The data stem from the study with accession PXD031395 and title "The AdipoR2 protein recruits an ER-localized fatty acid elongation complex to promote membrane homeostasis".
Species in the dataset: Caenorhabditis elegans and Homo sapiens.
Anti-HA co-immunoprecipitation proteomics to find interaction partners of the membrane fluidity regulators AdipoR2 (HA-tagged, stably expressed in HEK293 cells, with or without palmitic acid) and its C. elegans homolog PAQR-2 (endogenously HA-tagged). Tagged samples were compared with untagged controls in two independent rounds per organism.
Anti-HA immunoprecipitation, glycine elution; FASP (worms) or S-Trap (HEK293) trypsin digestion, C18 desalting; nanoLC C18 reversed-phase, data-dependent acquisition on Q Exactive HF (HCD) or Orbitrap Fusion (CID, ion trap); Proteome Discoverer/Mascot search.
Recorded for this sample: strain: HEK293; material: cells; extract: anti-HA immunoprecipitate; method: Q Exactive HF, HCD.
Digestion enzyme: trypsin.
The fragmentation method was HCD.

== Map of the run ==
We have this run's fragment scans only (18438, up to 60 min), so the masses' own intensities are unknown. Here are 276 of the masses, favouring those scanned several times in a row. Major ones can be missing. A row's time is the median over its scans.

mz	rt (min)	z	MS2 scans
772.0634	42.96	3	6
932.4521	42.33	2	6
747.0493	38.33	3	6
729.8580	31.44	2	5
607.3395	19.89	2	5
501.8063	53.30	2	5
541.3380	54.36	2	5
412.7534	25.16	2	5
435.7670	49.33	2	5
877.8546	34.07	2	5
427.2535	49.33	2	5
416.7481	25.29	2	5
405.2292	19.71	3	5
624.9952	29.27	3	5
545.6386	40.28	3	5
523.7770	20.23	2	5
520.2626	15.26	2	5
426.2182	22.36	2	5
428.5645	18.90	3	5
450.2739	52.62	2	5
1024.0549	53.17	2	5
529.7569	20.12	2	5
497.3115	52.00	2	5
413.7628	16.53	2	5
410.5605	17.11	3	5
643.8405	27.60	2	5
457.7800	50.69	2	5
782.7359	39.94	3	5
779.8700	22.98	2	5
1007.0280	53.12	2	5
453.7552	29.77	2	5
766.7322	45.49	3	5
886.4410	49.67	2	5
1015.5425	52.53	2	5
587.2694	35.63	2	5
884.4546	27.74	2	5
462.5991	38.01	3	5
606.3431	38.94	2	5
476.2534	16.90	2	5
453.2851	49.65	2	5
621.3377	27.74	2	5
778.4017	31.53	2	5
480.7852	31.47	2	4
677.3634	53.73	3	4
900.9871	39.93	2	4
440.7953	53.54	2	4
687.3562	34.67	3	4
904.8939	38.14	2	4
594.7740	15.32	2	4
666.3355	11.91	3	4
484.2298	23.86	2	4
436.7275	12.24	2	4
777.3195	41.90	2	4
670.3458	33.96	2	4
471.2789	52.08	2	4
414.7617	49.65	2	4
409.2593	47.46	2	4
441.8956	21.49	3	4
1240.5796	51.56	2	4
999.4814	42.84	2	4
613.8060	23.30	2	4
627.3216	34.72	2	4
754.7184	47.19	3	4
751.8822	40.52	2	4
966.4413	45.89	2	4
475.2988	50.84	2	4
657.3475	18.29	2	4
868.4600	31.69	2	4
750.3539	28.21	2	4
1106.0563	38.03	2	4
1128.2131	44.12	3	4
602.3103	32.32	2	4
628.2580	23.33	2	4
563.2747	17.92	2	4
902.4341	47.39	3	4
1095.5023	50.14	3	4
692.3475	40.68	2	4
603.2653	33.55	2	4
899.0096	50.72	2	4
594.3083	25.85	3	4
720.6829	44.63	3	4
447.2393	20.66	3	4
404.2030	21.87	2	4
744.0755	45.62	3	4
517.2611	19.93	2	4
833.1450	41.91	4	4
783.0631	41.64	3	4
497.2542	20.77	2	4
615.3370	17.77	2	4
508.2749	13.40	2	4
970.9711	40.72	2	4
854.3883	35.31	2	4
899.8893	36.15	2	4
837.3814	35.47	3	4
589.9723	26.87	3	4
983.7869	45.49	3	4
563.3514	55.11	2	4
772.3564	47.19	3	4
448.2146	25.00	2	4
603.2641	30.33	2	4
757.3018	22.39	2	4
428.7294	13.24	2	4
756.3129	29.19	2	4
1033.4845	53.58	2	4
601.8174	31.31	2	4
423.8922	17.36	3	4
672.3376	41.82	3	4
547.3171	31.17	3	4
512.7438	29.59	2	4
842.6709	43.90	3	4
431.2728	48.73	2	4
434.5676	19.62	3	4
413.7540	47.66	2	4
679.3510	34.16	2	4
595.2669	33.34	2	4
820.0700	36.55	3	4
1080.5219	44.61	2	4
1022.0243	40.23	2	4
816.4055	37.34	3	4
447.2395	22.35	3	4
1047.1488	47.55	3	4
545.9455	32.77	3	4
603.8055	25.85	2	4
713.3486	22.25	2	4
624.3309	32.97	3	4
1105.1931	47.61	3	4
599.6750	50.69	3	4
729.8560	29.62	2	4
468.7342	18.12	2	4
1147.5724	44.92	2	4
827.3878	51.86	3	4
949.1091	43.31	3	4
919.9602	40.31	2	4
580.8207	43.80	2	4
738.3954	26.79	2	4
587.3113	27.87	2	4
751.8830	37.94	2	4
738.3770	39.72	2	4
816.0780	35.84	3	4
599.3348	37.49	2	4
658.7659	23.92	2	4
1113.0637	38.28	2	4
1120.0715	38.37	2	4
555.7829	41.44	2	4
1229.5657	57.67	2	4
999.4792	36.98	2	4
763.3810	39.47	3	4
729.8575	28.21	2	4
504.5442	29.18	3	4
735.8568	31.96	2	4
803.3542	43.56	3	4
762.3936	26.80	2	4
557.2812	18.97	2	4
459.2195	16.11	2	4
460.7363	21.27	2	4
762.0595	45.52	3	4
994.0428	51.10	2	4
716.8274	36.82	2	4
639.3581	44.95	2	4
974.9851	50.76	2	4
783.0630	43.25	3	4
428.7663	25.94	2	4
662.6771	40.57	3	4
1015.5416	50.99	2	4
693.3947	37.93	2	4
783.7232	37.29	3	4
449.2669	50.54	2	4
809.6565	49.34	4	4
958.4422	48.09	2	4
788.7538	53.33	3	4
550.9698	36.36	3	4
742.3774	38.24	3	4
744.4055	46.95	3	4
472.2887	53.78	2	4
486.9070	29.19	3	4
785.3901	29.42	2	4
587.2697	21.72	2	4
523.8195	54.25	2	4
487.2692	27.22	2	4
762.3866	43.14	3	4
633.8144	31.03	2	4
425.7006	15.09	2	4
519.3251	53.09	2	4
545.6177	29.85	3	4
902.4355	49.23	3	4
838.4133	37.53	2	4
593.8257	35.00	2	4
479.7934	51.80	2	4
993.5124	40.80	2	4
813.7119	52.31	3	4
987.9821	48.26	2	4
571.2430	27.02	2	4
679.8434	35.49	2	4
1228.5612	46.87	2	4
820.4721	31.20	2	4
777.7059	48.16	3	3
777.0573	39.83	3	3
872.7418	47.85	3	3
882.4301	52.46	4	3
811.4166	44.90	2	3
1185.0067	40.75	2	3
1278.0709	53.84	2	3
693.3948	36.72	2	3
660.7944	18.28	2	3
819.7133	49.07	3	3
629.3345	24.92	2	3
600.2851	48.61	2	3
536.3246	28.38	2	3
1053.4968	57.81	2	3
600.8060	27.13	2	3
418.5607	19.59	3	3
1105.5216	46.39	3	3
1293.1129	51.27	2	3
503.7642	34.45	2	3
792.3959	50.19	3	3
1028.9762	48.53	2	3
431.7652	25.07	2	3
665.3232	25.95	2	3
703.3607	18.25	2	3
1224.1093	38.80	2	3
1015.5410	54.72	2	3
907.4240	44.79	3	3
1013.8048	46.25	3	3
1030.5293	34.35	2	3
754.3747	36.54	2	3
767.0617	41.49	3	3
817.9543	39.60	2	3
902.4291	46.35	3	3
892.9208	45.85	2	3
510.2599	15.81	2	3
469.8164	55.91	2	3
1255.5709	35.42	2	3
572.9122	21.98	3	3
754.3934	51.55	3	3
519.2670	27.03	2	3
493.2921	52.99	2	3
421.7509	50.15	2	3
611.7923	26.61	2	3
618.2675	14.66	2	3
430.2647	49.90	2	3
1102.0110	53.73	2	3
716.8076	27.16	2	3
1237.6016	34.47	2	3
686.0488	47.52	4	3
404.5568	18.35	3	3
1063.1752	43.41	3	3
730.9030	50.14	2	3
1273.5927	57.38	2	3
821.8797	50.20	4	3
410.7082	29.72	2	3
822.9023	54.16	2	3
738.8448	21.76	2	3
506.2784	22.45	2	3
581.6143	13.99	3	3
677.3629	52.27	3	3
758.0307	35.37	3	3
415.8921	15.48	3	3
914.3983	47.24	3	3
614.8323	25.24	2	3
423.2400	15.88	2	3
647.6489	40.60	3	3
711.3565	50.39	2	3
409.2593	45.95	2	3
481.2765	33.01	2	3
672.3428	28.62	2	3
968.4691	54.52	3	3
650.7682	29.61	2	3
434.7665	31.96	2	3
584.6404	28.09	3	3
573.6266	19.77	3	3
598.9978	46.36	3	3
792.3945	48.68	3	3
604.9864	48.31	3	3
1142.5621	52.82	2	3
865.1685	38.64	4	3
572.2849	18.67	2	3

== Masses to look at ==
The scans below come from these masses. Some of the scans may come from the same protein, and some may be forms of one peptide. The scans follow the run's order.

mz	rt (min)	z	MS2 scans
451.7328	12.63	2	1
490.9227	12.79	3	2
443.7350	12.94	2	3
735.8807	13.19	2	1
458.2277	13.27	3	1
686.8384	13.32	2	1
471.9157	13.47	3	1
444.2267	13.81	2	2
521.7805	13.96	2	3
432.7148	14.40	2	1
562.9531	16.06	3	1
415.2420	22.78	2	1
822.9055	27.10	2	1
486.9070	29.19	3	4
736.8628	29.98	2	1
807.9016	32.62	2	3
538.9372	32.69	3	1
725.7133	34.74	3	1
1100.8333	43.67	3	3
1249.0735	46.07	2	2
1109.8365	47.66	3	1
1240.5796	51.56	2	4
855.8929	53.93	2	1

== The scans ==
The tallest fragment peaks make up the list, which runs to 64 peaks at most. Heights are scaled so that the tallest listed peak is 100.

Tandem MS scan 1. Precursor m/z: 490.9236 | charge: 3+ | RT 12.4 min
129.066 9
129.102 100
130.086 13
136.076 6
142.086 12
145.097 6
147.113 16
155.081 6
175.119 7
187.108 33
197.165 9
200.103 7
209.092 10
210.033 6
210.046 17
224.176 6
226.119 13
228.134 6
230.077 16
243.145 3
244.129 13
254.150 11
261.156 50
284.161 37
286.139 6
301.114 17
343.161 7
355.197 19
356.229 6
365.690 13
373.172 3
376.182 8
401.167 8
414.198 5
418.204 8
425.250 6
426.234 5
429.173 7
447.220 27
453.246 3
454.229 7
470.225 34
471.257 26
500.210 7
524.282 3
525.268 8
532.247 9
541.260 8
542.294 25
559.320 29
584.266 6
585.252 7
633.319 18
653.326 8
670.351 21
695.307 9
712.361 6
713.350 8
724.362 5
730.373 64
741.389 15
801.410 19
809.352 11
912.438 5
Interpretation: KLNDAQAPK(+58.01)ADNK (likely)
From: Immunoglobulin G-binding protein A (spa, P38507, Staphylococcus aureus), a common contaminant, if the peptide is right
Peak identities:
mz,ion
129.102,y1-H2O+
730.373,y6+
261.156,y2+
284.161,int. PK(+58.01)
470.225,int. PK(+58.01)AD
447.220,y4+
471.257,b4+
542.294,b5+
670.351,b6+
801.410,y7+
355.197,int. APK(+58.01)
633.319,y5+
301.114,int. NDA
147.113,y1+
230.077,int. ND
741.389,b7+
244.129,y2-NH3+
365.690,y6++
130.086,y1-NH3+
376.182,y3+
713.350,y6-NH3+
525.268,b5-NH3+
653.326,b6-NH3+
200.103,int. AQ
343.161,int. LND
454.229,b4-NH3+
429.173,int. NDAQ
712.361,y6-H2O+
224.176,b2-H2O+
228.134,int. LN
356.229,b3+
584.266,int. PK(+58.01)ADN
912.438,y8-NH3+
724.362,b7-NH3+
414.198,int. LNDA
426.234,int. APK(+58.01)A
373.172,int. K(+58.01)AD
524.282,b5-H2O+
243.145,y2-H2O+
453.246,b4-H2O+

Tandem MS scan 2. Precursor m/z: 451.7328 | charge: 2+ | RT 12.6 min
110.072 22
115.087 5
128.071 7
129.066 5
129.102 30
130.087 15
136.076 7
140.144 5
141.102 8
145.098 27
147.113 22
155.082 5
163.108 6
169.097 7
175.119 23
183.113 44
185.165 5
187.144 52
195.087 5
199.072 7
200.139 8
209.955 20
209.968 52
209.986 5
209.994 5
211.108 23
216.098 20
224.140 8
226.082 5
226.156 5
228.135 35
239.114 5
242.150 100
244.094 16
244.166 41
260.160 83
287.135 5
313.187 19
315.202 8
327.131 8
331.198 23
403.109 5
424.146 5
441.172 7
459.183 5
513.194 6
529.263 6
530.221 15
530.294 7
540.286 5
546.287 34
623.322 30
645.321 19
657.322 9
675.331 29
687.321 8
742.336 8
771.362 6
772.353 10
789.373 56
Interpretation: LNESQAP(+15.99)K (likely)
From: Immunoglobulin G-binding protein A (spa, P38507, Staphylococcus aureus), a common contaminant, if the peptide is right
Peak identities:
mz,ion
242.150,y2-H2O+
260.160,y2+
789.373,y7+
228.135,b2+
546.287,y5+
129.102,y1-H2O+
675.331,y6+
211.108,b2-NH3+
331.198,y3+
147.113,y1+
313.187,y3-H2O+
130.087,y1-NH3+
772.353,y7-NH3+
657.322,y6-H2O+
200.139,a2+
529.263,y5-NH3+
771.362,y7-H2O+
459.183,int. NESQ
287.135,int. SQA

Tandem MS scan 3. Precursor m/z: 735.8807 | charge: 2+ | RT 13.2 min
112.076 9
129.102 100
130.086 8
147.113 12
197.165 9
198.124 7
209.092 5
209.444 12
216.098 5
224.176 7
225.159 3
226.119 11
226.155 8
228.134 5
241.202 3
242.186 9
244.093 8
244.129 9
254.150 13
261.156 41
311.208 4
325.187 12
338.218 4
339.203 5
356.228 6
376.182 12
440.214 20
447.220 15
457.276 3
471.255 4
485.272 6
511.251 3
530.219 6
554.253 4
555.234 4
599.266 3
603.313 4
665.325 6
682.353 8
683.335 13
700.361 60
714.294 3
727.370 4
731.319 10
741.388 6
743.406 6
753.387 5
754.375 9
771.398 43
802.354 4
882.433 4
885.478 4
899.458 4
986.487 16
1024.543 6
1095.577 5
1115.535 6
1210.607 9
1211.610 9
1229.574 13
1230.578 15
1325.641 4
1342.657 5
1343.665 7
Interpretation: KLNESQAPK(+27.99)ADNK (probable)
From: Immunoglobulin G-binding protein A (spa, P38507, Staphylococcus aureus), a common contaminant
Peak identities:
mz,ion
129.102,y1-H2O+
700.361,b6+
771.398,b7+
261.156,y2+
440.214,int. PK(+27.99)AD
986.487,y9+
447.220,y4+
1230.578,y11+ iso1
254.150,int. PK(+27.99)
1229.574,y11+
683.335,b6-NH3+
325.187,int. APK(+27.99)
376.182,y3+
147.113,y1+
242.186,b2+
244.129,y2-NH3+
1211.610,b11+ iso1
1210.607,b11+
754.375,b7-NH3+
226.155,int. PK(+27.99)-CO
682.353,b6-H2O+
244.093,int. NE
130.086,y1-NH3+
1343.665,y12+ iso1
224.176,b2-H2O+
743.406,a7+
1024.543,b9+
485.272,b4+
1115.535,y10+
356.228,b3+
753.387,b7-H2O+
339.203,b3-NH3+
1342.657,y12+
1095.577,b10+
228.134,int. LN
216.098,int. SQ
338.218,b3-H2O+
1325.641,y12-NH3+
727.370,precursor-NH3++
554.253,int. PK(+27.99)ADN
882.433,y8-NH3+
603.313,y5+
899.458,y8+
457.276,a4+
225.159,b2-NH3+

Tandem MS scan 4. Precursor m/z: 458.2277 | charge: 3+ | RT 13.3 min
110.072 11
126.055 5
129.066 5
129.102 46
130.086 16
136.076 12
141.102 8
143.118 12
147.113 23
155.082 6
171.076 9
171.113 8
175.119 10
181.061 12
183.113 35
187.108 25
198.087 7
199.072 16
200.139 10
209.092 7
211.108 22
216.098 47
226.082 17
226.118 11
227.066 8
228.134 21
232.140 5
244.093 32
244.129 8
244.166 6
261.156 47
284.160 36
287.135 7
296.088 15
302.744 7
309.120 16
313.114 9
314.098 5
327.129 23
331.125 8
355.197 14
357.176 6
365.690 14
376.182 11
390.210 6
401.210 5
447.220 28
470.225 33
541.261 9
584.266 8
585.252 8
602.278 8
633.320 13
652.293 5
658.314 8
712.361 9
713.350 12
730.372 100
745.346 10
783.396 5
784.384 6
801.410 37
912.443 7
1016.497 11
Compared with scan 3, this peptide measures about 98.09 Da lighter. The peaks in common include scan 3's y1+, y2+, y3+ and y4+.
Interpretation: LNESQAPK(+58.01)ADNK (likely)
From: Immunoglobulin G-binding protein A (spa, P38507, Staphylococcus aureus), a common contaminant, if the peptide is right
Peak identities:
mz,ion
730.372,y6+
261.156,y2+
216.098,int. SQ
129.102,y1-H2O+
801.410,y7+
284.160,int. PK(+58.01)
470.225,int. PK(+58.01)AD
244.093,int. NE
447.220,y4+
147.113,y1+
211.108,b2-NH3+
228.134,b2+
226.082,int. NE-H2O
130.086,y1-NH3+
365.690,y6++
355.197,int. APK(+58.01)
633.320,y5+
713.350,y6-NH3+
376.182,y3+
1016.497,y9+
200.139,a2+
712.361,y6-H2O+
313.114,int. NES-H2O
244.129,y2-NH3+
584.266,int. PK(+58.01)ADN
331.125,int. NES
912.443,y8-NH3+
198.087,int. SQ-H2O
287.135,int. SQA
357.176,b3+
784.384,y7-NH3+
783.396,y7-H2O+
401.210,y7++

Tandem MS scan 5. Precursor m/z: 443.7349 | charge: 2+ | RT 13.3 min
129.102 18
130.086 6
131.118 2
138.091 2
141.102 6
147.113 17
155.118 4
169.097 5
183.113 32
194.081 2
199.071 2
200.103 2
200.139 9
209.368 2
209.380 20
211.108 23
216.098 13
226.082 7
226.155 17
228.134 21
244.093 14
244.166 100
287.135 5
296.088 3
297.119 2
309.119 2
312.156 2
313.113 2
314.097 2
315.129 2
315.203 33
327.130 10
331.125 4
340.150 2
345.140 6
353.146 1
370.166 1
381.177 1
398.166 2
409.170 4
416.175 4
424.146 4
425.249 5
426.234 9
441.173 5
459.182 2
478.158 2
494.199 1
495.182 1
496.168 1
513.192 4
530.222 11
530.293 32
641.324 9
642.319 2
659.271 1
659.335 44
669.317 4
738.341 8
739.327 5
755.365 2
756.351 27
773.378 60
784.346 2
Interpretation: LNESQAPK (confident)
From: Immunoglobulin G-binding protein A (spa, P38507, Staphylococcus aureus), a common contaminant
Peak identities:
mz,ion
244.166,y2+
773.378,y7+
659.335,y6+
315.203,y3+
530.293,y5+
756.351,y7-NH3+
211.108,b2-NH3+
228.134,b2+
129.102,y1-H2O+
147.113,y1+
226.155,y2-H2O+
244.093,int. NE
216.098,int. SQ
327.130,int. ESQ-H2O
426.234,y4-NH3+
641.324,y6-H2O+
200.139,a2+
226.082,int. NE-H2O
141.102,int. AP-CO
345.140,int. ESQ
130.086,y1-NH3+
169.097,int. AP
287.135,int. SQA
425.249,y4-H2O+
416.175,int. ESQA
331.125,int. NES
755.365,y7-H2O+
340.150,b3-NH3+
313.113,int. NES-H2O
459.182,int. NESQ
200.103,int. QA

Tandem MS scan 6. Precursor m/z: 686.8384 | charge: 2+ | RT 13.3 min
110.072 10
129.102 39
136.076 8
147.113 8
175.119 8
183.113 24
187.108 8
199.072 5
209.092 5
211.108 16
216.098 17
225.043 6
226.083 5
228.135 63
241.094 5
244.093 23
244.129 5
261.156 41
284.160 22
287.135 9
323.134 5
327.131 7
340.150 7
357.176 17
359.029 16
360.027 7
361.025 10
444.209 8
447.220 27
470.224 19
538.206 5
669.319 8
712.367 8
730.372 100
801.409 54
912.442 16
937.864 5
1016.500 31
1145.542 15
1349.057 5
Compared with scan 5, this peptide measures about 486.21 Da heavier. The peaks in common include that scan's b2+ and y1+. Moved by the same mass: that scan's y2+ to 730.372 (y6+ here), y3+ to 801.409 (y7+ here), y5+ to 1016.500 (y9+ here), y6+ to 1145.542 (y10+ here).
Interpretation: LNESQAPK(+58.01)ADNK (likely)
From: Immunoglobulin G-binding protein A (spa, P38507, Staphylococcus aureus), a common contaminant, if the peptide is right
Peak identities:
mz,ion
730.372,y6+
228.135,b2+
801.409,y7+
261.156,y2+
129.102,y1-H2O+
1016.500,y9+
447.220,y4+
244.093,int. NE
284.160,int. PK(+58.01)
470.224,int. PK(+58.01)AD
357.176,b3+
216.098,int. SQ
912.442,y8-NH3+
211.108,b2-NH3+
1145.542,y10+
287.135,int. SQA
712.367,y6-H2O+
444.209,b4+
147.113,y1+
340.150,b3-NH3+
226.083,int. NE-H2O
244.129,y2-NH3+

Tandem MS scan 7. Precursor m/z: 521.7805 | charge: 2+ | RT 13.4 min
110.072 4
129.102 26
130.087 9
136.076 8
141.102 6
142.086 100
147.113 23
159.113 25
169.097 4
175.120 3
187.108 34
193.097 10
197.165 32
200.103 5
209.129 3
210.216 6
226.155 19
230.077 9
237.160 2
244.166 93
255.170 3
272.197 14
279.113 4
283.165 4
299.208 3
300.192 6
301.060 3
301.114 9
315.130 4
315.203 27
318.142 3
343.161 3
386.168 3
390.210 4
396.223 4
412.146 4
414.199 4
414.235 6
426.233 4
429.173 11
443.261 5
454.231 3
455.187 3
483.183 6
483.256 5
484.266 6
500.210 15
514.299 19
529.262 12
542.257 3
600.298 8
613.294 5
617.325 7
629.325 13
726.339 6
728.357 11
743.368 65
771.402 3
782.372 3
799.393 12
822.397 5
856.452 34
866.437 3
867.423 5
Interpretation: K(+58.01)LNDAQAPK (likely)
From: Immunoglobulin G-binding protein A (spa, P38507, Staphylococcus aureus), a common contaminant, if the peptide is right
Peak identities:
mz,ion
244.166,y2+
743.368,y7+
856.452,y8+
315.203,y3+
129.102,y1-H2O+
159.113,a1+
147.113,y1+
226.155,y2-H2O+
514.299,y5+
272.197,a2+
629.325,y6+
529.262,b4+
799.393,b7+
429.173,int. NDAQ
728.357,b6+
130.087,y1-NH3+
301.114,int. NDA
230.077,int. ND
600.298,b5+
726.339,y7-NH3+
141.102,int. AP-CO
300.192,b2+
414.235,b3+
443.261,y4+
200.103,int. AQ
169.097,int. AP
283.165,b2-NH3+
414.199,int. LNDA
315.130,int. DAQ
426.233,y4-NH3+
396.223,b3-H2O+
343.161,int. LND
386.168,int. DAQA
771.402,a7+
782.372,b7-NH3+

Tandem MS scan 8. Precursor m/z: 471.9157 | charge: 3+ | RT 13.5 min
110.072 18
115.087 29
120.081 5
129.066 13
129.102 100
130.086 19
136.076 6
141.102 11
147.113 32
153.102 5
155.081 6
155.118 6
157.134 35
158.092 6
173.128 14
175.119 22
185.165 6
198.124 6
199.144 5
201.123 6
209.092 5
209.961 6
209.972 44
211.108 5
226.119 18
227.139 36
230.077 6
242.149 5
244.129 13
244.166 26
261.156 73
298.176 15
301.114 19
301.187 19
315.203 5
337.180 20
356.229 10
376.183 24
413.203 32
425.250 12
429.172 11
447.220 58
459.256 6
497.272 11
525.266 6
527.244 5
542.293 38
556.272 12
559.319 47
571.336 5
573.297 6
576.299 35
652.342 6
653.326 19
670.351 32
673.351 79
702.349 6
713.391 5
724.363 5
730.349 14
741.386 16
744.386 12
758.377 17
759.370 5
Interpretation: no reliable match

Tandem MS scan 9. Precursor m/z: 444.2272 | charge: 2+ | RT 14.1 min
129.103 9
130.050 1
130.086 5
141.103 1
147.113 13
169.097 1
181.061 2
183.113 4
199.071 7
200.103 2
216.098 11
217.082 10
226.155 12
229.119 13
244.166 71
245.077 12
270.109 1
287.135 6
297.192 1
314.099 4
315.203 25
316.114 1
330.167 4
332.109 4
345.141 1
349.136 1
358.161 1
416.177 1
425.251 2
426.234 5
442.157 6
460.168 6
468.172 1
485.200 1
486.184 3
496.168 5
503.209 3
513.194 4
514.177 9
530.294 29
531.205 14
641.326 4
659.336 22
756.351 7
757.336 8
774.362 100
Relative to scan 5, this peptide measures about 0.98 Da heavier. Recurring here: scan 5's y1+, y2+, y3+, y5+ and y6+. Shifted by that mass: that scan's b2+ to 229.119, y7+ to 774.362.
Interpretation: LN(+0.98)ESQAPK (confident)
From: Immunoglobulin G-binding protein A (spa, P38507, Staphylococcus aureus), a common contaminant
Peak identities:
mz,ion
774.362,y7+
244.166,y2+
530.294,y5+
315.203,y3+
659.336,y6+
147.113,y1+
229.119,b2+
226.155,y2-H2O+
245.077,int. N(+0.98)E
216.098,int. SQ
217.082,int. ES
129.103,y1-H2O+
757.336,y7-NH3+
199.071,int. ES-H2O
756.351,y7-H2O+
287.135,int. SQA
460.168,int. N(+0.98)ESQ
130.086,y1-NH3+
426.234,y4-NH3+
332.109,int. N(+0.98)ES
641.326,y6-H2O+
314.099,int. N(+0.98)ES-H2O
425.251,y4-H2O+
200.103,int. QA
169.097,int. AP
416.177,int. ESQA
358.161,b3+
297.192,y3-H2O+
141.103,int. AP-CO
345.141,int. ESQ

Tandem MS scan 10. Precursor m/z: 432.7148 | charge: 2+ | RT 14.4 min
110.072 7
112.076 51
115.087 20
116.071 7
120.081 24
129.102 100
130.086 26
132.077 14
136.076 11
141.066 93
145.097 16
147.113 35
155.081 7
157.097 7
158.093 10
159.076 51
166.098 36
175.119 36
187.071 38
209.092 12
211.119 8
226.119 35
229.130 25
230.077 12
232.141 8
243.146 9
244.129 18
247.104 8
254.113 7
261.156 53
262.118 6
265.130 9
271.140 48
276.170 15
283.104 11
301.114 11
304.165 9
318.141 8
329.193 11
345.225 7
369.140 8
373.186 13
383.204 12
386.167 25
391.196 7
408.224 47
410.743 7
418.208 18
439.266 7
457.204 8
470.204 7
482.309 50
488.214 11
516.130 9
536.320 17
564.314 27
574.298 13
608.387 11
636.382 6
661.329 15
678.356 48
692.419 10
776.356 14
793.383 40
Interpretation: ADNK(+27.99)FNK (probable)
From: Immunoglobulin G-binding protein A (spa, P38507, Staphylococcus aureus), a common contaminant
Peak identities:
mz,ion
129.102,y1-H2O+
261.156,y2+
159.076,a2+
678.356,y5+
408.224,y3+
793.383,y6+
187.071,b2+
147.113,y1+
564.314,y4+
130.086,y1-NH3+
386.167,int. DNK(+27.99)
120.081,F immonium
418.208,int. NK(+27.99)F
244.129,y2-NH3+
661.329,y5-NH3+
776.356,y6-NH3+
301.114,b3+
283.104,b3-H2O+
243.146,y2-H2O+
457.204,b4+
391.196,y3-NH3+

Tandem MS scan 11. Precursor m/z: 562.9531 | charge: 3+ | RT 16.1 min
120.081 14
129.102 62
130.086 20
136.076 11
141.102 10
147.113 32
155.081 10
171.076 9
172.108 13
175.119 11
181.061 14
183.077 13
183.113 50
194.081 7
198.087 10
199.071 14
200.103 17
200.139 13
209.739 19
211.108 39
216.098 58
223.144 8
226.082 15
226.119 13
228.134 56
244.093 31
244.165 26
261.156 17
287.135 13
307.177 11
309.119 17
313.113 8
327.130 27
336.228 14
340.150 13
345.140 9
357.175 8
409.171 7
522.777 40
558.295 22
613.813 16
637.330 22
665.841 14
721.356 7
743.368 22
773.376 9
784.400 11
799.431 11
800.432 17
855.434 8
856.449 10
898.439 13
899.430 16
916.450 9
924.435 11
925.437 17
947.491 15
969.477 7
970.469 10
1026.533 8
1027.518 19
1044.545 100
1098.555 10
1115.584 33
Relative to scan 5, this peptide measures about 800.38 Da heavier. The peaks in common include that scan's b2+ and y1+. Shifted by that mass: scan 5's y2+ to 1044.545 (y9+ here), y3+ to 1115.584 (y10+ here).
Interpretation: LNESQAPKADN(-17.03)KFNK (possible); else LNESQAPKADNKFN(-17.03)K (unlikely)
The site of the modification is ambiguous.
From: Immunoglobulin G-binding protein A (spa, P38507, Staphylococcus aureus), a common contaminant, if the peptide is right
Peak identities (first sequence):
mz,ion
1044.545,y9+
129.102,y1-H2O+
216.098,int. SQ
228.134,b2+
522.777,y9++
211.108,b2-NH3+
1115.584,y10+
147.113,y1+
244.093,int. NE
327.130,int. ESQ-H2O
637.330,int. PKADN(-17.03)K
558.295,y10++
130.086,y1-NH3+
1027.518,y9-NH3+
200.103,int. QA
261.156,y2+
613.813,y11-NH3++
226.082,int. NE-H2O
947.491,y8+
120.081,F immonium
665.841,y12++
287.135,int. SQA
226.119,int. N(-17.03)K
200.139,a2+
340.150,b3-NH3+
172.108,int. QA-CO
198.087,int. SQ-H2O
1098.555,y10-NH3+
345.140,int. ESQ
1026.533,y9-H2O+
357.175,b3+
721.356,y13-H2O++

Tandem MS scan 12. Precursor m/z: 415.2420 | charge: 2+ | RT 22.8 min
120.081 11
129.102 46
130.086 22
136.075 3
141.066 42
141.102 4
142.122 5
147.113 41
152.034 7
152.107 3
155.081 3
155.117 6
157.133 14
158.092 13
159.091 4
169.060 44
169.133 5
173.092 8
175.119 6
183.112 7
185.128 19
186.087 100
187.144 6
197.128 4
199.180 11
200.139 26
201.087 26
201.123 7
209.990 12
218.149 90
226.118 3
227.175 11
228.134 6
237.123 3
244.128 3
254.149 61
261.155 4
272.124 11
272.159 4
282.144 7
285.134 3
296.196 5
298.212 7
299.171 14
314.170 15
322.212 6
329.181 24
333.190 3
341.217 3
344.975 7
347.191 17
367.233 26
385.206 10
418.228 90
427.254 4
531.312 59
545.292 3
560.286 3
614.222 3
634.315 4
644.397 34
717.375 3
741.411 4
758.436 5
Interpretation: ANLLAEAK (confident)
From: Immunoglobulin G-binding protein A (spa, P38507, Staphylococcus aureus), a common contaminant
Peak identities:
mz,ion
186.087,b2+
218.149,y2+
418.228,y4+
531.312,y5+
129.102,y1-H2O+
169.060,b2-NH3+
147.113,y1+
644.397,y6+
201.087,int. AE
200.139,y2-H2O+
329.181,y3-H2O+
130.086,y1-NH3+
185.128,int. LA
347.191,y3+
314.170,int. LAE
299.171,b3+
157.133,int. LA-CO
158.092,a2+
199.180,int. LL-CO
272.124,int. AEA
227.175,int. LL
385.206,int. LAEA
173.092,int. AE-CO
201.123,y2-NH3+
298.212,int. LLA
282.144,b3-NH3+
228.134,int. NL
758.436,y7+
427.254,int. LLAE
741.411,y7-NH3+
341.217,int. NLL

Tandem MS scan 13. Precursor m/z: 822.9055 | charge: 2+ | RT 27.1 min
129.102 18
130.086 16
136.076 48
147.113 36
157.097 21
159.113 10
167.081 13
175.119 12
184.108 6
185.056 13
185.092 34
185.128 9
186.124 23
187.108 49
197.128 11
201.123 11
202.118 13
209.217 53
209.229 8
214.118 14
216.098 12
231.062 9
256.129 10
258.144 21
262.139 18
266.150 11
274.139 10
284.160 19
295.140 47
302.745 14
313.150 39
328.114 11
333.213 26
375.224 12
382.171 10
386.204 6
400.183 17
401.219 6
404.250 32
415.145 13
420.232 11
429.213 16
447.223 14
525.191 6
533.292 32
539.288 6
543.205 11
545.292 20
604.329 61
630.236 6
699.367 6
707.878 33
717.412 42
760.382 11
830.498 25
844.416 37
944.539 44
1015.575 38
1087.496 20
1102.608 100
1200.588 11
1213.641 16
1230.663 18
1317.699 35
Interpretation: DDPSQSANLLAEAK(+58.01)K (likely)
From: Immunoglobulin G-binding protein A (spa, P38507, Staphylococcus aureus), a common contaminant, if the peptide is right
Peak identities:
mz,ion
1102.608,y10+
604.329,y5+
295.140,int. PSQ-H2O
944.539,y8+
717.412,y6+
313.150,int. PSQ
1015.575,y9+
147.113,y1+
1317.699,y12+
185.092,int. PS
707.878,y13++
533.292,y4+
404.250,y3+
333.213,y2+
830.498,y7+
157.097,int. PS-CO
258.144,int. AK(+58.01)
1230.663,y11+
129.102,y1-H2O+
400.183,int. PSQS
1213.641,y11-NH3+
130.086,y1-NH3+
167.081,int. PS-H2O
415.145,b4+
216.098,int. SQ
543.205,b5+
328.114,b3+
231.062,b2+
185.128,int. LA
699.367,y13-NH3++
525.191,b5-H2O+
630.236,b6+
386.204,int. SANL

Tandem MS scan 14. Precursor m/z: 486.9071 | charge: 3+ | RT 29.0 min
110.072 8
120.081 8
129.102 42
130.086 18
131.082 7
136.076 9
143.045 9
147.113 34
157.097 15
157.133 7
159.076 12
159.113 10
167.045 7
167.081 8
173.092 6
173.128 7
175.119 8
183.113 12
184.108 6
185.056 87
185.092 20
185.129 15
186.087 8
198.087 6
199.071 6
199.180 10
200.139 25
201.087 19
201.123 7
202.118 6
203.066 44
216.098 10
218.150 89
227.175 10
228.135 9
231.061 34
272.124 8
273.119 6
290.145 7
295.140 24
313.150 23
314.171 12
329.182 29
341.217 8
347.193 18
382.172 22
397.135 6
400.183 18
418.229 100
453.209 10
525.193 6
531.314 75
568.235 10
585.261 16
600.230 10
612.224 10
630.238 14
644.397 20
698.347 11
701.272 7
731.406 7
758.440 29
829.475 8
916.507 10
Relative to scan 12, this peptide measures about 629.23 Da heavier. Shared peaks include scan 12's y1+, y2+, y3+, y4+, y5+, y6+ and y7+.
Interpretation: DDPSQSANLLAEAK (confident)
From: Immunoglobulin G-binding protein A (spa, P38507, Staphylococcus aureus), a common contaminant
Peak identities:
mz,ion
418.229,y4+
218.150,y2+
531.314,y5+
203.066,a2+
129.102,y1-H2O+
231.061,b2+
147.113,y1+
758.440,y7+
329.182,y3-H2O+
200.139,y2-H2O+
295.140,int. PSQ-H2O
313.150,int. PSQ
644.397,y6+
185.092,int. PS
201.087,int. AE
347.193,y3+
130.086,y1-NH3+
400.183,int. PSQS
585.261,int. PSQSAN
185.129,int. LA
157.097,int. PS-CO
630.238,b6+
314.171,int. LAE
159.076,int. SA
216.098,int. SQ
227.175,int. LL
612.224,b6-H2O+
199.180,int. LL-CO
916.507,y9+
228.135,int. NL
167.081,int. PS-H2O
829.475,y8+
272.124,int. AEA
186.087,int. AN
341.217,int. NLL
201.123,y2-NH3+
157.133,int. LA-CO
131.082,int. SA-CO
701.272,b7+
525.193,b5-H2O+
173.092,int. AE-CO
198.087,int. SQ-H2O
273.119,int. SAN
397.135,b4-H2O+

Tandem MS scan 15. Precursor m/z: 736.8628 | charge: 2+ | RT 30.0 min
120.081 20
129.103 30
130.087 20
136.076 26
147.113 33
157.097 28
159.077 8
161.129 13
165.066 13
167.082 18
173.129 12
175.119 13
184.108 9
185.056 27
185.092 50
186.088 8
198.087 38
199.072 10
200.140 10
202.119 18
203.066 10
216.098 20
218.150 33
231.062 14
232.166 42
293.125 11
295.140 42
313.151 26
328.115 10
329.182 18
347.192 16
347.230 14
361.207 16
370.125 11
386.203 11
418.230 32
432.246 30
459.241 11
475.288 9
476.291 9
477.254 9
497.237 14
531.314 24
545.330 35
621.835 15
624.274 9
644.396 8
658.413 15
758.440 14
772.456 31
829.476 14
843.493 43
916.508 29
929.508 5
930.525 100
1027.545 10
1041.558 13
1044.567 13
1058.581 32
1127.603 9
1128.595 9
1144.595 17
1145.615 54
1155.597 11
Interpretation: DDPSQSANLLAE(+14.02)AK (possible)
From: Immunoglobulin G-binding protein A (spa, P38507, Staphylococcus aureus), a common contaminant, if the peptide is right
Peak identities:
mz,ion
930.525,y9+
1145.615,y11+
843.493,y8+
295.140,int. PSQ-H2O
545.330,y5+
147.113,y1+
218.150,y2+
1058.581,y10+
772.456,y7+
432.246,y4+
129.103,y1-H2O+
313.151,int. PSQ
130.087,y1-NH3+
361.207,y3+
658.413,y6+
621.835,y12++
231.062,b2+
1041.558,y10-NH3+
386.203,int. SANL
200.140,y2-H2O+
328.115,b3+
203.066,a2+
1128.595,y11-NH3+
1127.603,y11-H2O+

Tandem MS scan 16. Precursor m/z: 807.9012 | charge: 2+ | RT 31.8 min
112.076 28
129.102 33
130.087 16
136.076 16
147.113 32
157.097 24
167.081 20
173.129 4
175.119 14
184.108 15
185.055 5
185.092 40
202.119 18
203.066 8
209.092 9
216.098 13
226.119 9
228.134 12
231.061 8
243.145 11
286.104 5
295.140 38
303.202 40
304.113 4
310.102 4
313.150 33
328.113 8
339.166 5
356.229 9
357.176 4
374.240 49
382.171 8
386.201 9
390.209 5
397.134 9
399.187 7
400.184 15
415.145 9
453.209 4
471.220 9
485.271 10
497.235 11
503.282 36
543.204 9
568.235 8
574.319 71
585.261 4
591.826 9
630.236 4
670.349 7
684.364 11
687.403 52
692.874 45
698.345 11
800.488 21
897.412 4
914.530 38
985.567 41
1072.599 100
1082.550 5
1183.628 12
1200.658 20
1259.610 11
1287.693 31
Compared with scan 14, the neutral mass is about 156.09 Da heavier. Recurring here: that scan's b2+, b6+ and y1+. Shifted by that mass: that scan's y2+ to 374.240 (y3+ here), y3+ to 503.282 (y4+ here), y4+ to 574.319 (y5+ here), y5+ to 687.403 (y6+ here), y6+ to 800.488 (y7+ here).
Interpretation: DDPSQSANLLAEAK(+27.99)K (probable)
From: Immunoglobulin G-binding protein A (spa, P38507, Staphylococcus aureus), a common contaminant
Peak identities:
mz,ion
1072.599,y10+
574.319,y5+
687.403,y6+
374.240,y3+
692.874,y13++
985.567,y9+
185.092,int. PS
303.202,y2+
295.140,int. PSQ-H2O
914.530,y8+
503.282,y4+
313.150,int. PSQ
129.102,y1-H2O+
147.113,y1+
1287.693,y12+
157.097,int. PS-CO
800.488,y7+
167.081,int. PS-H2O
1200.658,y11+
130.087,y1-NH3+
400.184,int. PSQS
216.098,int. SQ
228.134,int. NL
1183.628,y11-NH3+
684.364,y13-NH3++
485.271,y4-H2O+
415.145,b4+
591.826,y11-H2O++
397.134,b4-H2O+
386.201,int. SANL
543.204,b5+
356.229,y3-H2O+
471.220,int. PSQSA
203.066,a2+
328.113,b3+
231.061,b2+
339.166,int. EAK(+27.99)-H2O
310.102,b3-H2O+
585.261,int. PSQSAN
357.176,int. EAK(+27.99)
630.236,b6+

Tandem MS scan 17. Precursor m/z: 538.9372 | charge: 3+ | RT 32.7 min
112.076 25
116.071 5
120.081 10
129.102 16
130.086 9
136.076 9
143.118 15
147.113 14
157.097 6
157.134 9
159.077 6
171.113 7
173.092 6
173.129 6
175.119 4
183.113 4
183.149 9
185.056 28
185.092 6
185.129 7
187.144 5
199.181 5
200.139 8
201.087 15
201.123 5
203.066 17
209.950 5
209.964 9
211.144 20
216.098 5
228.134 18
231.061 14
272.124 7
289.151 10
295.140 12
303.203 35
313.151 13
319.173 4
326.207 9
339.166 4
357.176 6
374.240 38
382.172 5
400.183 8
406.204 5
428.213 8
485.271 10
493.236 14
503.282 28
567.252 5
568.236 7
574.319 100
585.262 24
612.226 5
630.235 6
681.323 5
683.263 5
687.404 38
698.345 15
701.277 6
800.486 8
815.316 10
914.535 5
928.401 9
Same neutral mass as scan 16, at another charge. Shared peaks include that scan's y1+, y2+, y3+, y4+, y5+, y6+, y7+ and y8+.
Interpretation: DDPSQSANLLAEAK(+27.99)K (probable)
From: Immunoglobulin G-binding protein A (spa, P38507, Staphylococcus aureus), a common contaminant
Peak identities:
mz,ion
574.319,y5+
374.240,y3+
687.404,y6+
303.203,y2+
503.282,y4+
585.262,int. PSQSAN
228.134,int. NL
203.066,a2+
129.102,y1-H2O+
201.087,int. AE
231.061,b2+
147.113,y1+
313.151,int. PSQ
295.140,int. PSQ-H2O
815.316,b8+
485.271,y4-H2O+
130.086,y1-NH3+
928.401,b9+
157.134,int. LA-CO
428.213,int. AEAK(+27.99)
200.139,int. NL-CO
400.183,int. PSQS
800.486,y7+
272.124,int. AEA
185.129,int. LA
173.092,int. AE-CO
185.092,int. PS
630.235,b6+
157.097,int. PS-CO
357.176,int. EAK(+27.99)
701.277,b7+
159.077,int. SA
683.263,b7-H2O+
216.098,int. SQ
914.535,y8+
612.226,b6-H2O+
339.166,int. EAK(+27.99)-H2O

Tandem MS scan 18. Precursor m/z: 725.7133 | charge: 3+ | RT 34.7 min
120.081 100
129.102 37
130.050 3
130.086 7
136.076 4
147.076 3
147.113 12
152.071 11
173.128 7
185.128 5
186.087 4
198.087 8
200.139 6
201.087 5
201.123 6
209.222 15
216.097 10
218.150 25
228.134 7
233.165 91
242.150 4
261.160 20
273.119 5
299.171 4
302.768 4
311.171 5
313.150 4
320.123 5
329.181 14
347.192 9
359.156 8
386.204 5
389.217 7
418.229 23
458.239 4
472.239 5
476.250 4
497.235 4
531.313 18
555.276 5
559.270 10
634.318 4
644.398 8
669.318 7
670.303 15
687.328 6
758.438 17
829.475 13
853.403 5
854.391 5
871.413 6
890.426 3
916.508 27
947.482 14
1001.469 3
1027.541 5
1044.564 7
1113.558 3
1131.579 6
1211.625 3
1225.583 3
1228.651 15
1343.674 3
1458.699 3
Against scan 14, this peptide measures about 716.42 Da heavier. Shared peaks include scan 14's y2+, y3+, y4+, y5+, y6+, y7+, y8+ and y9+. Moved by the same mass: that scan's b2+ to 947.482 (b8+ here).
Interpretation: FIQSLKDDPSQSANLLAEAK (confident)
From: Immunoglobulin G-binding protein A (spa, P38507, Staphylococcus aureus), a common contaminant
Peak identities:
mz,ion
120.081,F immonium
233.165,a2+
129.102,y1-H2O+
916.508,y9+
218.150,y2+
418.229,y4+
261.160,b2+
531.313,y5+
758.438,y7+
1228.651,y12+
947.482,b8+
329.181,y3-H2O+
829.475,y8+
147.113,y1+
216.097,int. QS
347.192,y3+
198.087,int. QS-H2O
644.398,y6+
359.156,int. KDD
130.086,y1-NH3+
228.134,int. NL
389.217,b3+
1044.564,y10+
201.123,y2-NH3+
200.139,y2-H2O+
185.128,int. LA
386.204,int. SANL
201.087,int. AE
273.119,int. SAN
1027.541,y10-NH3+
472.239,int. LKDD
186.087,int. AN
476.250,b4+
313.150,int. PSQ
242.150,int. IQ
299.171,int. ANL
458.239,b4-H2O+
1113.558,b10-H2O+
1211.625,y12-NH3+
1458.699,y14+
1343.674,y13+

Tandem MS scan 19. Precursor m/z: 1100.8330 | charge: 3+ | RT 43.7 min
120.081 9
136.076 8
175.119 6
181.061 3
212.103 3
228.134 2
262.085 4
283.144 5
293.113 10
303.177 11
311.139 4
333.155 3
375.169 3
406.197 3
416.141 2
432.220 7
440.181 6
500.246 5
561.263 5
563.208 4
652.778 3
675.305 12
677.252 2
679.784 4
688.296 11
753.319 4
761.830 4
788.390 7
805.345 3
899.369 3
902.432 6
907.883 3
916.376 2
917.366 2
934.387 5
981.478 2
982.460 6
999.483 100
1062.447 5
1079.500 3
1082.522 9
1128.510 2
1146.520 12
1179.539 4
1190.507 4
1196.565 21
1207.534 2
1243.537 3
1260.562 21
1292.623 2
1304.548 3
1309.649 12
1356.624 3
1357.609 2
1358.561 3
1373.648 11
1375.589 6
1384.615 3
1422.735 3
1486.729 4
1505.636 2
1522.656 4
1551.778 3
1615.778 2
Interpretation: ADNN(+0.98)FNKEQQNAFYEILNM(+15.99)PNLNEEQR (possible); else ADN(+0.98)NFNKEQQNAFYEILNM(+15.99)PNLNEEQR (possible)
The site of the modification is ambiguous.
From: Immunoglobulin G-binding protein A (spa, P38507, Staphylococcus aureus), a common contaminant
Peak identities (first sequence):
mz,ion
999.483,y8+
1260.562,y10+
1196.565,y10-CH4SO+
1309.649,y11-CH4SO+
675.305,y5+
1146.520,y9+
688.296,b12++
1373.648,y11+
303.177,y2+
293.113,int. YE
1082.522,y9-CH4SO+
120.081,F immonium
136.076,Y immonium
788.390,y6+
432.220,y3+
982.460,y8-NH3+
1375.589,b12+
440.181,int. FYE
902.432,y7+
175.119,y1+
934.387,b8+
283.144,int. FY-CO
561.263,y4+
1062.447,b9+
500.246,y8++
679.784,b12-NH3++
262.085,int. NM(+15.99)
563.208,b5+
311.139,int. FY
1190.507,b10+
1522.656,b13+
761.830,b13++
1486.729,y12+
753.319,b13-NH3++
406.197,int. YEI
1422.735,y12-CH4SO+
1243.537,y10-NH3+
1079.500,precursor-CH4SO+++
1304.548,b11+
375.169,int. LNM(+15.99)
1358.561,b12-NH3+
907.883,b15++
899.369,b15-NH3++
1356.624,y11-NH3+
652.778,b11++
212.103,int. PN
805.345,b7+
1551.778,y13-CH4SO+
333.155,int. NAF
228.134,int. LN
677.252,b6+
416.141,b4+
1615.778,y13+
1128.510,y9-H2O+
916.376,b8-H2O+
1505.636,b13-NH3+
981.478,y8-H2O+
917.366,b8-NH3+

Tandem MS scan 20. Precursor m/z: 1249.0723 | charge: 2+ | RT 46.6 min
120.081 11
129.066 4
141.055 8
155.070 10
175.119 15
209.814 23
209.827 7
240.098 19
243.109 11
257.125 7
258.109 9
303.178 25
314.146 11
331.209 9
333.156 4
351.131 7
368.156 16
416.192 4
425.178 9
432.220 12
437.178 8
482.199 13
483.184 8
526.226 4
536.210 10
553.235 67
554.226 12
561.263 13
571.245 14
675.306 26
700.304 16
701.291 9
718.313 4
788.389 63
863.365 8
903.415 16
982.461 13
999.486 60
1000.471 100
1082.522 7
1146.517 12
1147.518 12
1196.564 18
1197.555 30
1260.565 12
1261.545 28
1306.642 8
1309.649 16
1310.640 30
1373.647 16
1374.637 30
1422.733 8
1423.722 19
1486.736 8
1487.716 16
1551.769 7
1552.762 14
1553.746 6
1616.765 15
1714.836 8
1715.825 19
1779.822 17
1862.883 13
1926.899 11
Interpretation: EQQNAFYEILNM(+15.99)PN(+0.98)LNEEQR (probable); else EQQNAFYEILN(+0.98)M(+15.99)PNLNEEQR (unlikely)
The site of the modification is ambiguous.
From: Immunoglobulin G-binding protein A (spa, P38507, Staphylococcus aureus), a common contaminant
Peak identities (first sequence):
mz,ion
1000.471,y8+
553.235,b5-H2O+
788.389,y6+
1197.555,y10-CH4SO+
1374.637,y11+
1310.640,y11-CH4SO+
1261.545,y10+
675.306,y5+
303.178,y2+
1715.825,y14-CH4SO+
240.098,b2-H2O+
1423.722,y12-CH4SO+
1779.822,y14+
903.415,y7+
700.304,b6-H2O+
368.156,b3-H2O+
1487.716,y12+
175.119,y1+
1616.765,y13+
571.245,b5+
1552.762,y13-CH4SO+
482.199,b4-H2O+
1862.883,y15-CH4SO+
982.461,y8-H2O+
561.263,y4+
554.226,b5-NH3+
1147.518,y9+
432.220,y3+
120.081,F immonium
1926.899,y15+
314.146,int. QNA
243.109,int. QN
258.109,b2+
701.291,b6-NH3+
863.365,b7-H2O+
483.184,b4-NH3+
257.125,int. QQ
333.156,int. NAF
718.313,b6+

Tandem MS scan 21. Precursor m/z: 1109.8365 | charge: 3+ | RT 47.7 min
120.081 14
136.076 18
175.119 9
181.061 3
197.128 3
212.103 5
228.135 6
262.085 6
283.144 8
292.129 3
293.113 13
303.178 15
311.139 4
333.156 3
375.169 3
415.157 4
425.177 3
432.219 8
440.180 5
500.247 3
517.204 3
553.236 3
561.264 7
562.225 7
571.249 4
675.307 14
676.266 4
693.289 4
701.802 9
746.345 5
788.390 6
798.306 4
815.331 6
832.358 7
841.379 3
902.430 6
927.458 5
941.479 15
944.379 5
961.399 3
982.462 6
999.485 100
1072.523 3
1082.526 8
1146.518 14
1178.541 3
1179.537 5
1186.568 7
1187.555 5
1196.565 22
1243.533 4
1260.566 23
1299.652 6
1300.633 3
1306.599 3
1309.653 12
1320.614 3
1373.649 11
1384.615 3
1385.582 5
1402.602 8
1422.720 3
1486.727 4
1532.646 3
Compared with scan 20, this peptide measures about 830.36 Da heavier. The peaks in common include that scan's y1+, y2+, y3+, y4+, y5+ and y6+.
Interpretation: ADNNFNK(+27.99)EQQNAFYEILNM(+15.99)PNLNEEQR (probable)
From: Immunoglobulin G-binding protein A (spa, P38507, Staphylococcus aureus), a common contaminant
Peak identities:
mz,ion
999.485,y8+
1260.566,y10+
1196.565,y10-CH4SO+
136.076,Y immonium
303.178,y2+
120.081,F immonium
1146.518,y9+
675.307,y5+
293.113,int. YE
1309.653,y11-CH4SO+
1373.649,y11+
701.802,b12++
175.119,y1+
283.144,int. FY-CO
1082.526,y9-CH4SO+
1402.602,b12+
432.219,y3+
561.264,y4+
832.358,b7+
562.225,b5+
262.085,int. NM(+15.99)
228.135,int. LN
815.331,b7-NH3+
902.430,y7+
982.462,y8-NH3+
788.390,y6+
440.180,int. FYE
944.379,b8-NH3+
212.103,int. PN
1385.582,b12-NH3+
311.139,int. FY
415.157,b4+
693.289,b12-NH3++
1486.727,y12+
1243.533,y10-NH3+
676.266,b6+
375.169,int. LNM(+15.99)
500.247,y8++
1532.646,b13-NH3+
961.399,b8+
333.156,int. NAF

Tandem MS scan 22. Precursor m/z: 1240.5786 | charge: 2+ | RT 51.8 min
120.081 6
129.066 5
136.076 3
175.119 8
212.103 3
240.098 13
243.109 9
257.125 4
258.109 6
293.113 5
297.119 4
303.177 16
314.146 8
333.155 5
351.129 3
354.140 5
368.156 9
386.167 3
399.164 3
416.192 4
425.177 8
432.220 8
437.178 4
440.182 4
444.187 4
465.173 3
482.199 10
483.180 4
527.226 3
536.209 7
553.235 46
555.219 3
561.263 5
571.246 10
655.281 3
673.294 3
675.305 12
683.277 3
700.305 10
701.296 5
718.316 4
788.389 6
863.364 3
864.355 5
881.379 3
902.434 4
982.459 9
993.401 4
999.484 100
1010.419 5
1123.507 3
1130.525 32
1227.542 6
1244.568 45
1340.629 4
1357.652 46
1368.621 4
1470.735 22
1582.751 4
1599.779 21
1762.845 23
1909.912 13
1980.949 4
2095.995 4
Against scan 20, the neutral mass is about 16.99 Da lighter. The peaks in common include scan 20's b5+, b6+, y1+, y2+, y3+, y4+, y5+ and y6+. Moved by the same mass: that scan's y9+ to 1130.525, y10+ to 1244.568, y11+ to 1357.652, y12+ to 1470.735, y13+ to 1599.779.
Interpretation: EQQNAFYEILNMPNLNEEQR (confident)
From: Immunoglobulin G-binding protein A (spa, P38507, Staphylococcus aureus), a common contaminant
Peak identities:
mz,ion
999.484,y8+
553.235,b5-H2O+
1357.652,y11+
1244.568,y10+
1130.525,y9+
1762.845,y14+
1470.735,y12+
1599.779,y13+
303.177,y2+
1909.912,y15+
240.098,b2-H2O+
675.305,y5+
482.199,b4-H2O+
571.246,b5+
700.305,b6-H2O+
368.156,b3-H2O+
243.109,int. QN
982.459,y8-NH3+
175.119,y1+
432.220,y3+
314.146,int. QNA
788.389,y6+
1227.542,y10-NH3+
120.081,F immonium
258.109,b2+
561.263,y4+
701.296,b6-NH3+
864.355,b7-NH3+
333.155,int. NAF
293.113,int. YE
1010.419,b8+
718.316,b6+
257.125,int. QQ
1340.629,y11-NH3+
1582.751,y13-NH3+
1980.949,y16+
483.180,b4-NH3+
902.434,y7+
440.182,int. FYE
993.401,b8-NH3+
881.379,b7+
386.167,b3+
212.103,int. PN
863.364,b7-H2O+
136.076,Y immonium
1123.507,b9+

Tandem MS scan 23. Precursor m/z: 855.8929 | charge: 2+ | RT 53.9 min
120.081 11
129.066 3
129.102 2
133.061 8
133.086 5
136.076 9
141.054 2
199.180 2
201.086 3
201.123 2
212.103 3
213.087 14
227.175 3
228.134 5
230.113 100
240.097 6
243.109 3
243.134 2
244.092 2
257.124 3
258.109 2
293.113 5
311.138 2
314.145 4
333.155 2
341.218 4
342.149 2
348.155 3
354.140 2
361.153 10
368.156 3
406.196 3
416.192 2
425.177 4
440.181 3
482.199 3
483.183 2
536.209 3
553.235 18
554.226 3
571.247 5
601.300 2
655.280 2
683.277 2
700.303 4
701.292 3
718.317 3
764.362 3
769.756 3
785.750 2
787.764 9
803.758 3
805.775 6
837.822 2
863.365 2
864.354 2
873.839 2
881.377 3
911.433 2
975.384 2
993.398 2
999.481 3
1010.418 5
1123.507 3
Compared with scan 22, the neutral mass is about 769.37 Da lighter. Recurring here: that scan's b2+, b5+, b6+, b7+, b8+ and b9+. Moved by the same mass: that scan's y7+ to 133.061 (y1+ here), y8+ to 230.113 (y2+ here), y9+ to 361.153 (y3+ here).
Interpretation: EQQNAFYEILNMPN (confident)
From: Immunoglobulin G-binding protein A (spa, P38507, Staphylococcus aureus), a common contaminant
Peak identities:
mz,ion
230.113,y2+
553.235,b5-H2O+
213.087,y2-NH3+
120.081,F immonium
361.153,y3+
136.076,Y immonium
133.061,y1+
240.097,b2-H2O+
571.247,b5+
293.113,int. YE
228.134,int. LN
1010.418,b8+
700.303,b6-H2O+
341.218,int. ILN
314.145,int. QNA
718.317,b6+
368.156,b3-H2O+
1123.507,b9+
482.199,b4-H2O+
440.181,int. FYE
881.377,b7+
227.175,int. IL
701.292,b6-NH3+
212.103,y2-H2O+
554.226,b5-NH3+
406.196,int. YEI
243.109,int. QN
257.124,int. QQ
258.109,b2+
993.398,b8-NH3+
333.155,int. NAF
864.354,b7-NH3+
199.180,int. IL-CO
863.365,b7-H2O+
243.134,int. EI
483.183,b4-NH3+
311.138,int. FY

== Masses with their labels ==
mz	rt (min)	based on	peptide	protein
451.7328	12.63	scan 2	LNESQAP(+15.99)K (uncertain)	spa of Staphylococcus aureus, a contaminant, if the peptide is right
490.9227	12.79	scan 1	KLNDAQAPK(+58.01)ADNK (uncertain)	spa of Staphylococcus aureus, a contaminant, if the peptide is right
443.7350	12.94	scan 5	LNESQAPK	spa of Staphylococcus aureus, a contaminant
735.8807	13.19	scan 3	KLNESQAPK(+27.99)ADNK	spa of Staphylococcus aureus, a contaminant
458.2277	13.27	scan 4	LNESQAPK(+58.01)ADNK (uncertain)	spa of Staphylococcus aureus, a contaminant, if the peptide is right
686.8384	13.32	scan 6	LNESQAPK(+58.01)ADNK (uncertain)	spa of Staphylococcus aureus, a contaminant, if the peptide is right
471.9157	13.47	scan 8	no label	-
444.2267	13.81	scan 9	LN(+0.98)ESQAPK	spa of Staphylococcus aureus, a contaminant
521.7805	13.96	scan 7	K(+58.01)LNDAQAPK (uncertain)	spa of Staphylococcus aureus, a contaminant, if the peptide is right
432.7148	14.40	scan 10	ADNK(+27.99)FNK	spa of Staphylococcus aureus, a contaminant
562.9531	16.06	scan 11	LNESQAPKADN(-17.03)KFNK (uncertain)	spa of Staphylococcus aureus, a contaminant, if the peptide is right
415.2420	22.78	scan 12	ANLLAEAK	spa of Staphylococcus aureus, a contaminant
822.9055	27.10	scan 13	DDPSQSANLLAEAK(+58.01)K (uncertain)	spa of Staphylococcus aureus, a contaminant, if the peptide is right
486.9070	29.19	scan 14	DDPSQSANLLAEAK	spa of Staphylococcus aureus, a contaminant
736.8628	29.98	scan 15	DDPSQSANLLAE(+14.02)AK (only a guess)	spa of Staphylococcus aureus, a contaminant, if the peptide is right
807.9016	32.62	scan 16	DDPSQSANLLAEAK(+27.99)K	spa of Staphylococcus aureus, a contaminant
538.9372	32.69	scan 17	DDPSQSANLLAEAK(+27.99)K	spa of Staphylococcus aureus, a contaminant
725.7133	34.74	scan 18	FIQSLKDDPSQSANLLAEAK	spa of Staphylococcus aureus, a contaminant
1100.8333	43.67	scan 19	ADNN(+0.98)FNKEQQNAFYEILNM(+15.99)PNLNEEQR (site uncertain)	spa of Staphylococcus aureus, a contaminant
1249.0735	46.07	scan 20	EQQNAFYEILNM(+15.99)PN(+0.98)LNEEQR (site uncertain)	spa of Staphylococcus aureus, a contaminant
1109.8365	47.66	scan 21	ADNNFNK(+27.99)EQQNAFYEILNM(+15.99)PNLNEEQR	spa of Staphylococcus aureus, a contaminant
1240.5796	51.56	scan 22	EQQNAFYEILNMPNLNEEQR	spa of Staphylococcus aureus, a contaminant
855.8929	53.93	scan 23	EQQNAFYEILNMPN	spa of Staphylococcus aureus, a contaminant

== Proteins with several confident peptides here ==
- Scans 3, 5, 9, 10, 12, 14, 16, 17, 18, 19, 20, 21, 22 and 23: 10 peptides of Immunoglobulin G-binding protein A (spa, P38507, Staphylococcus aureus), a common contaminant. These scans cover residues 146-180 and 183-218 of its 508 residues. Scans 1, 2, 4, 6, 7, 11, 13 and 15 may belong here too.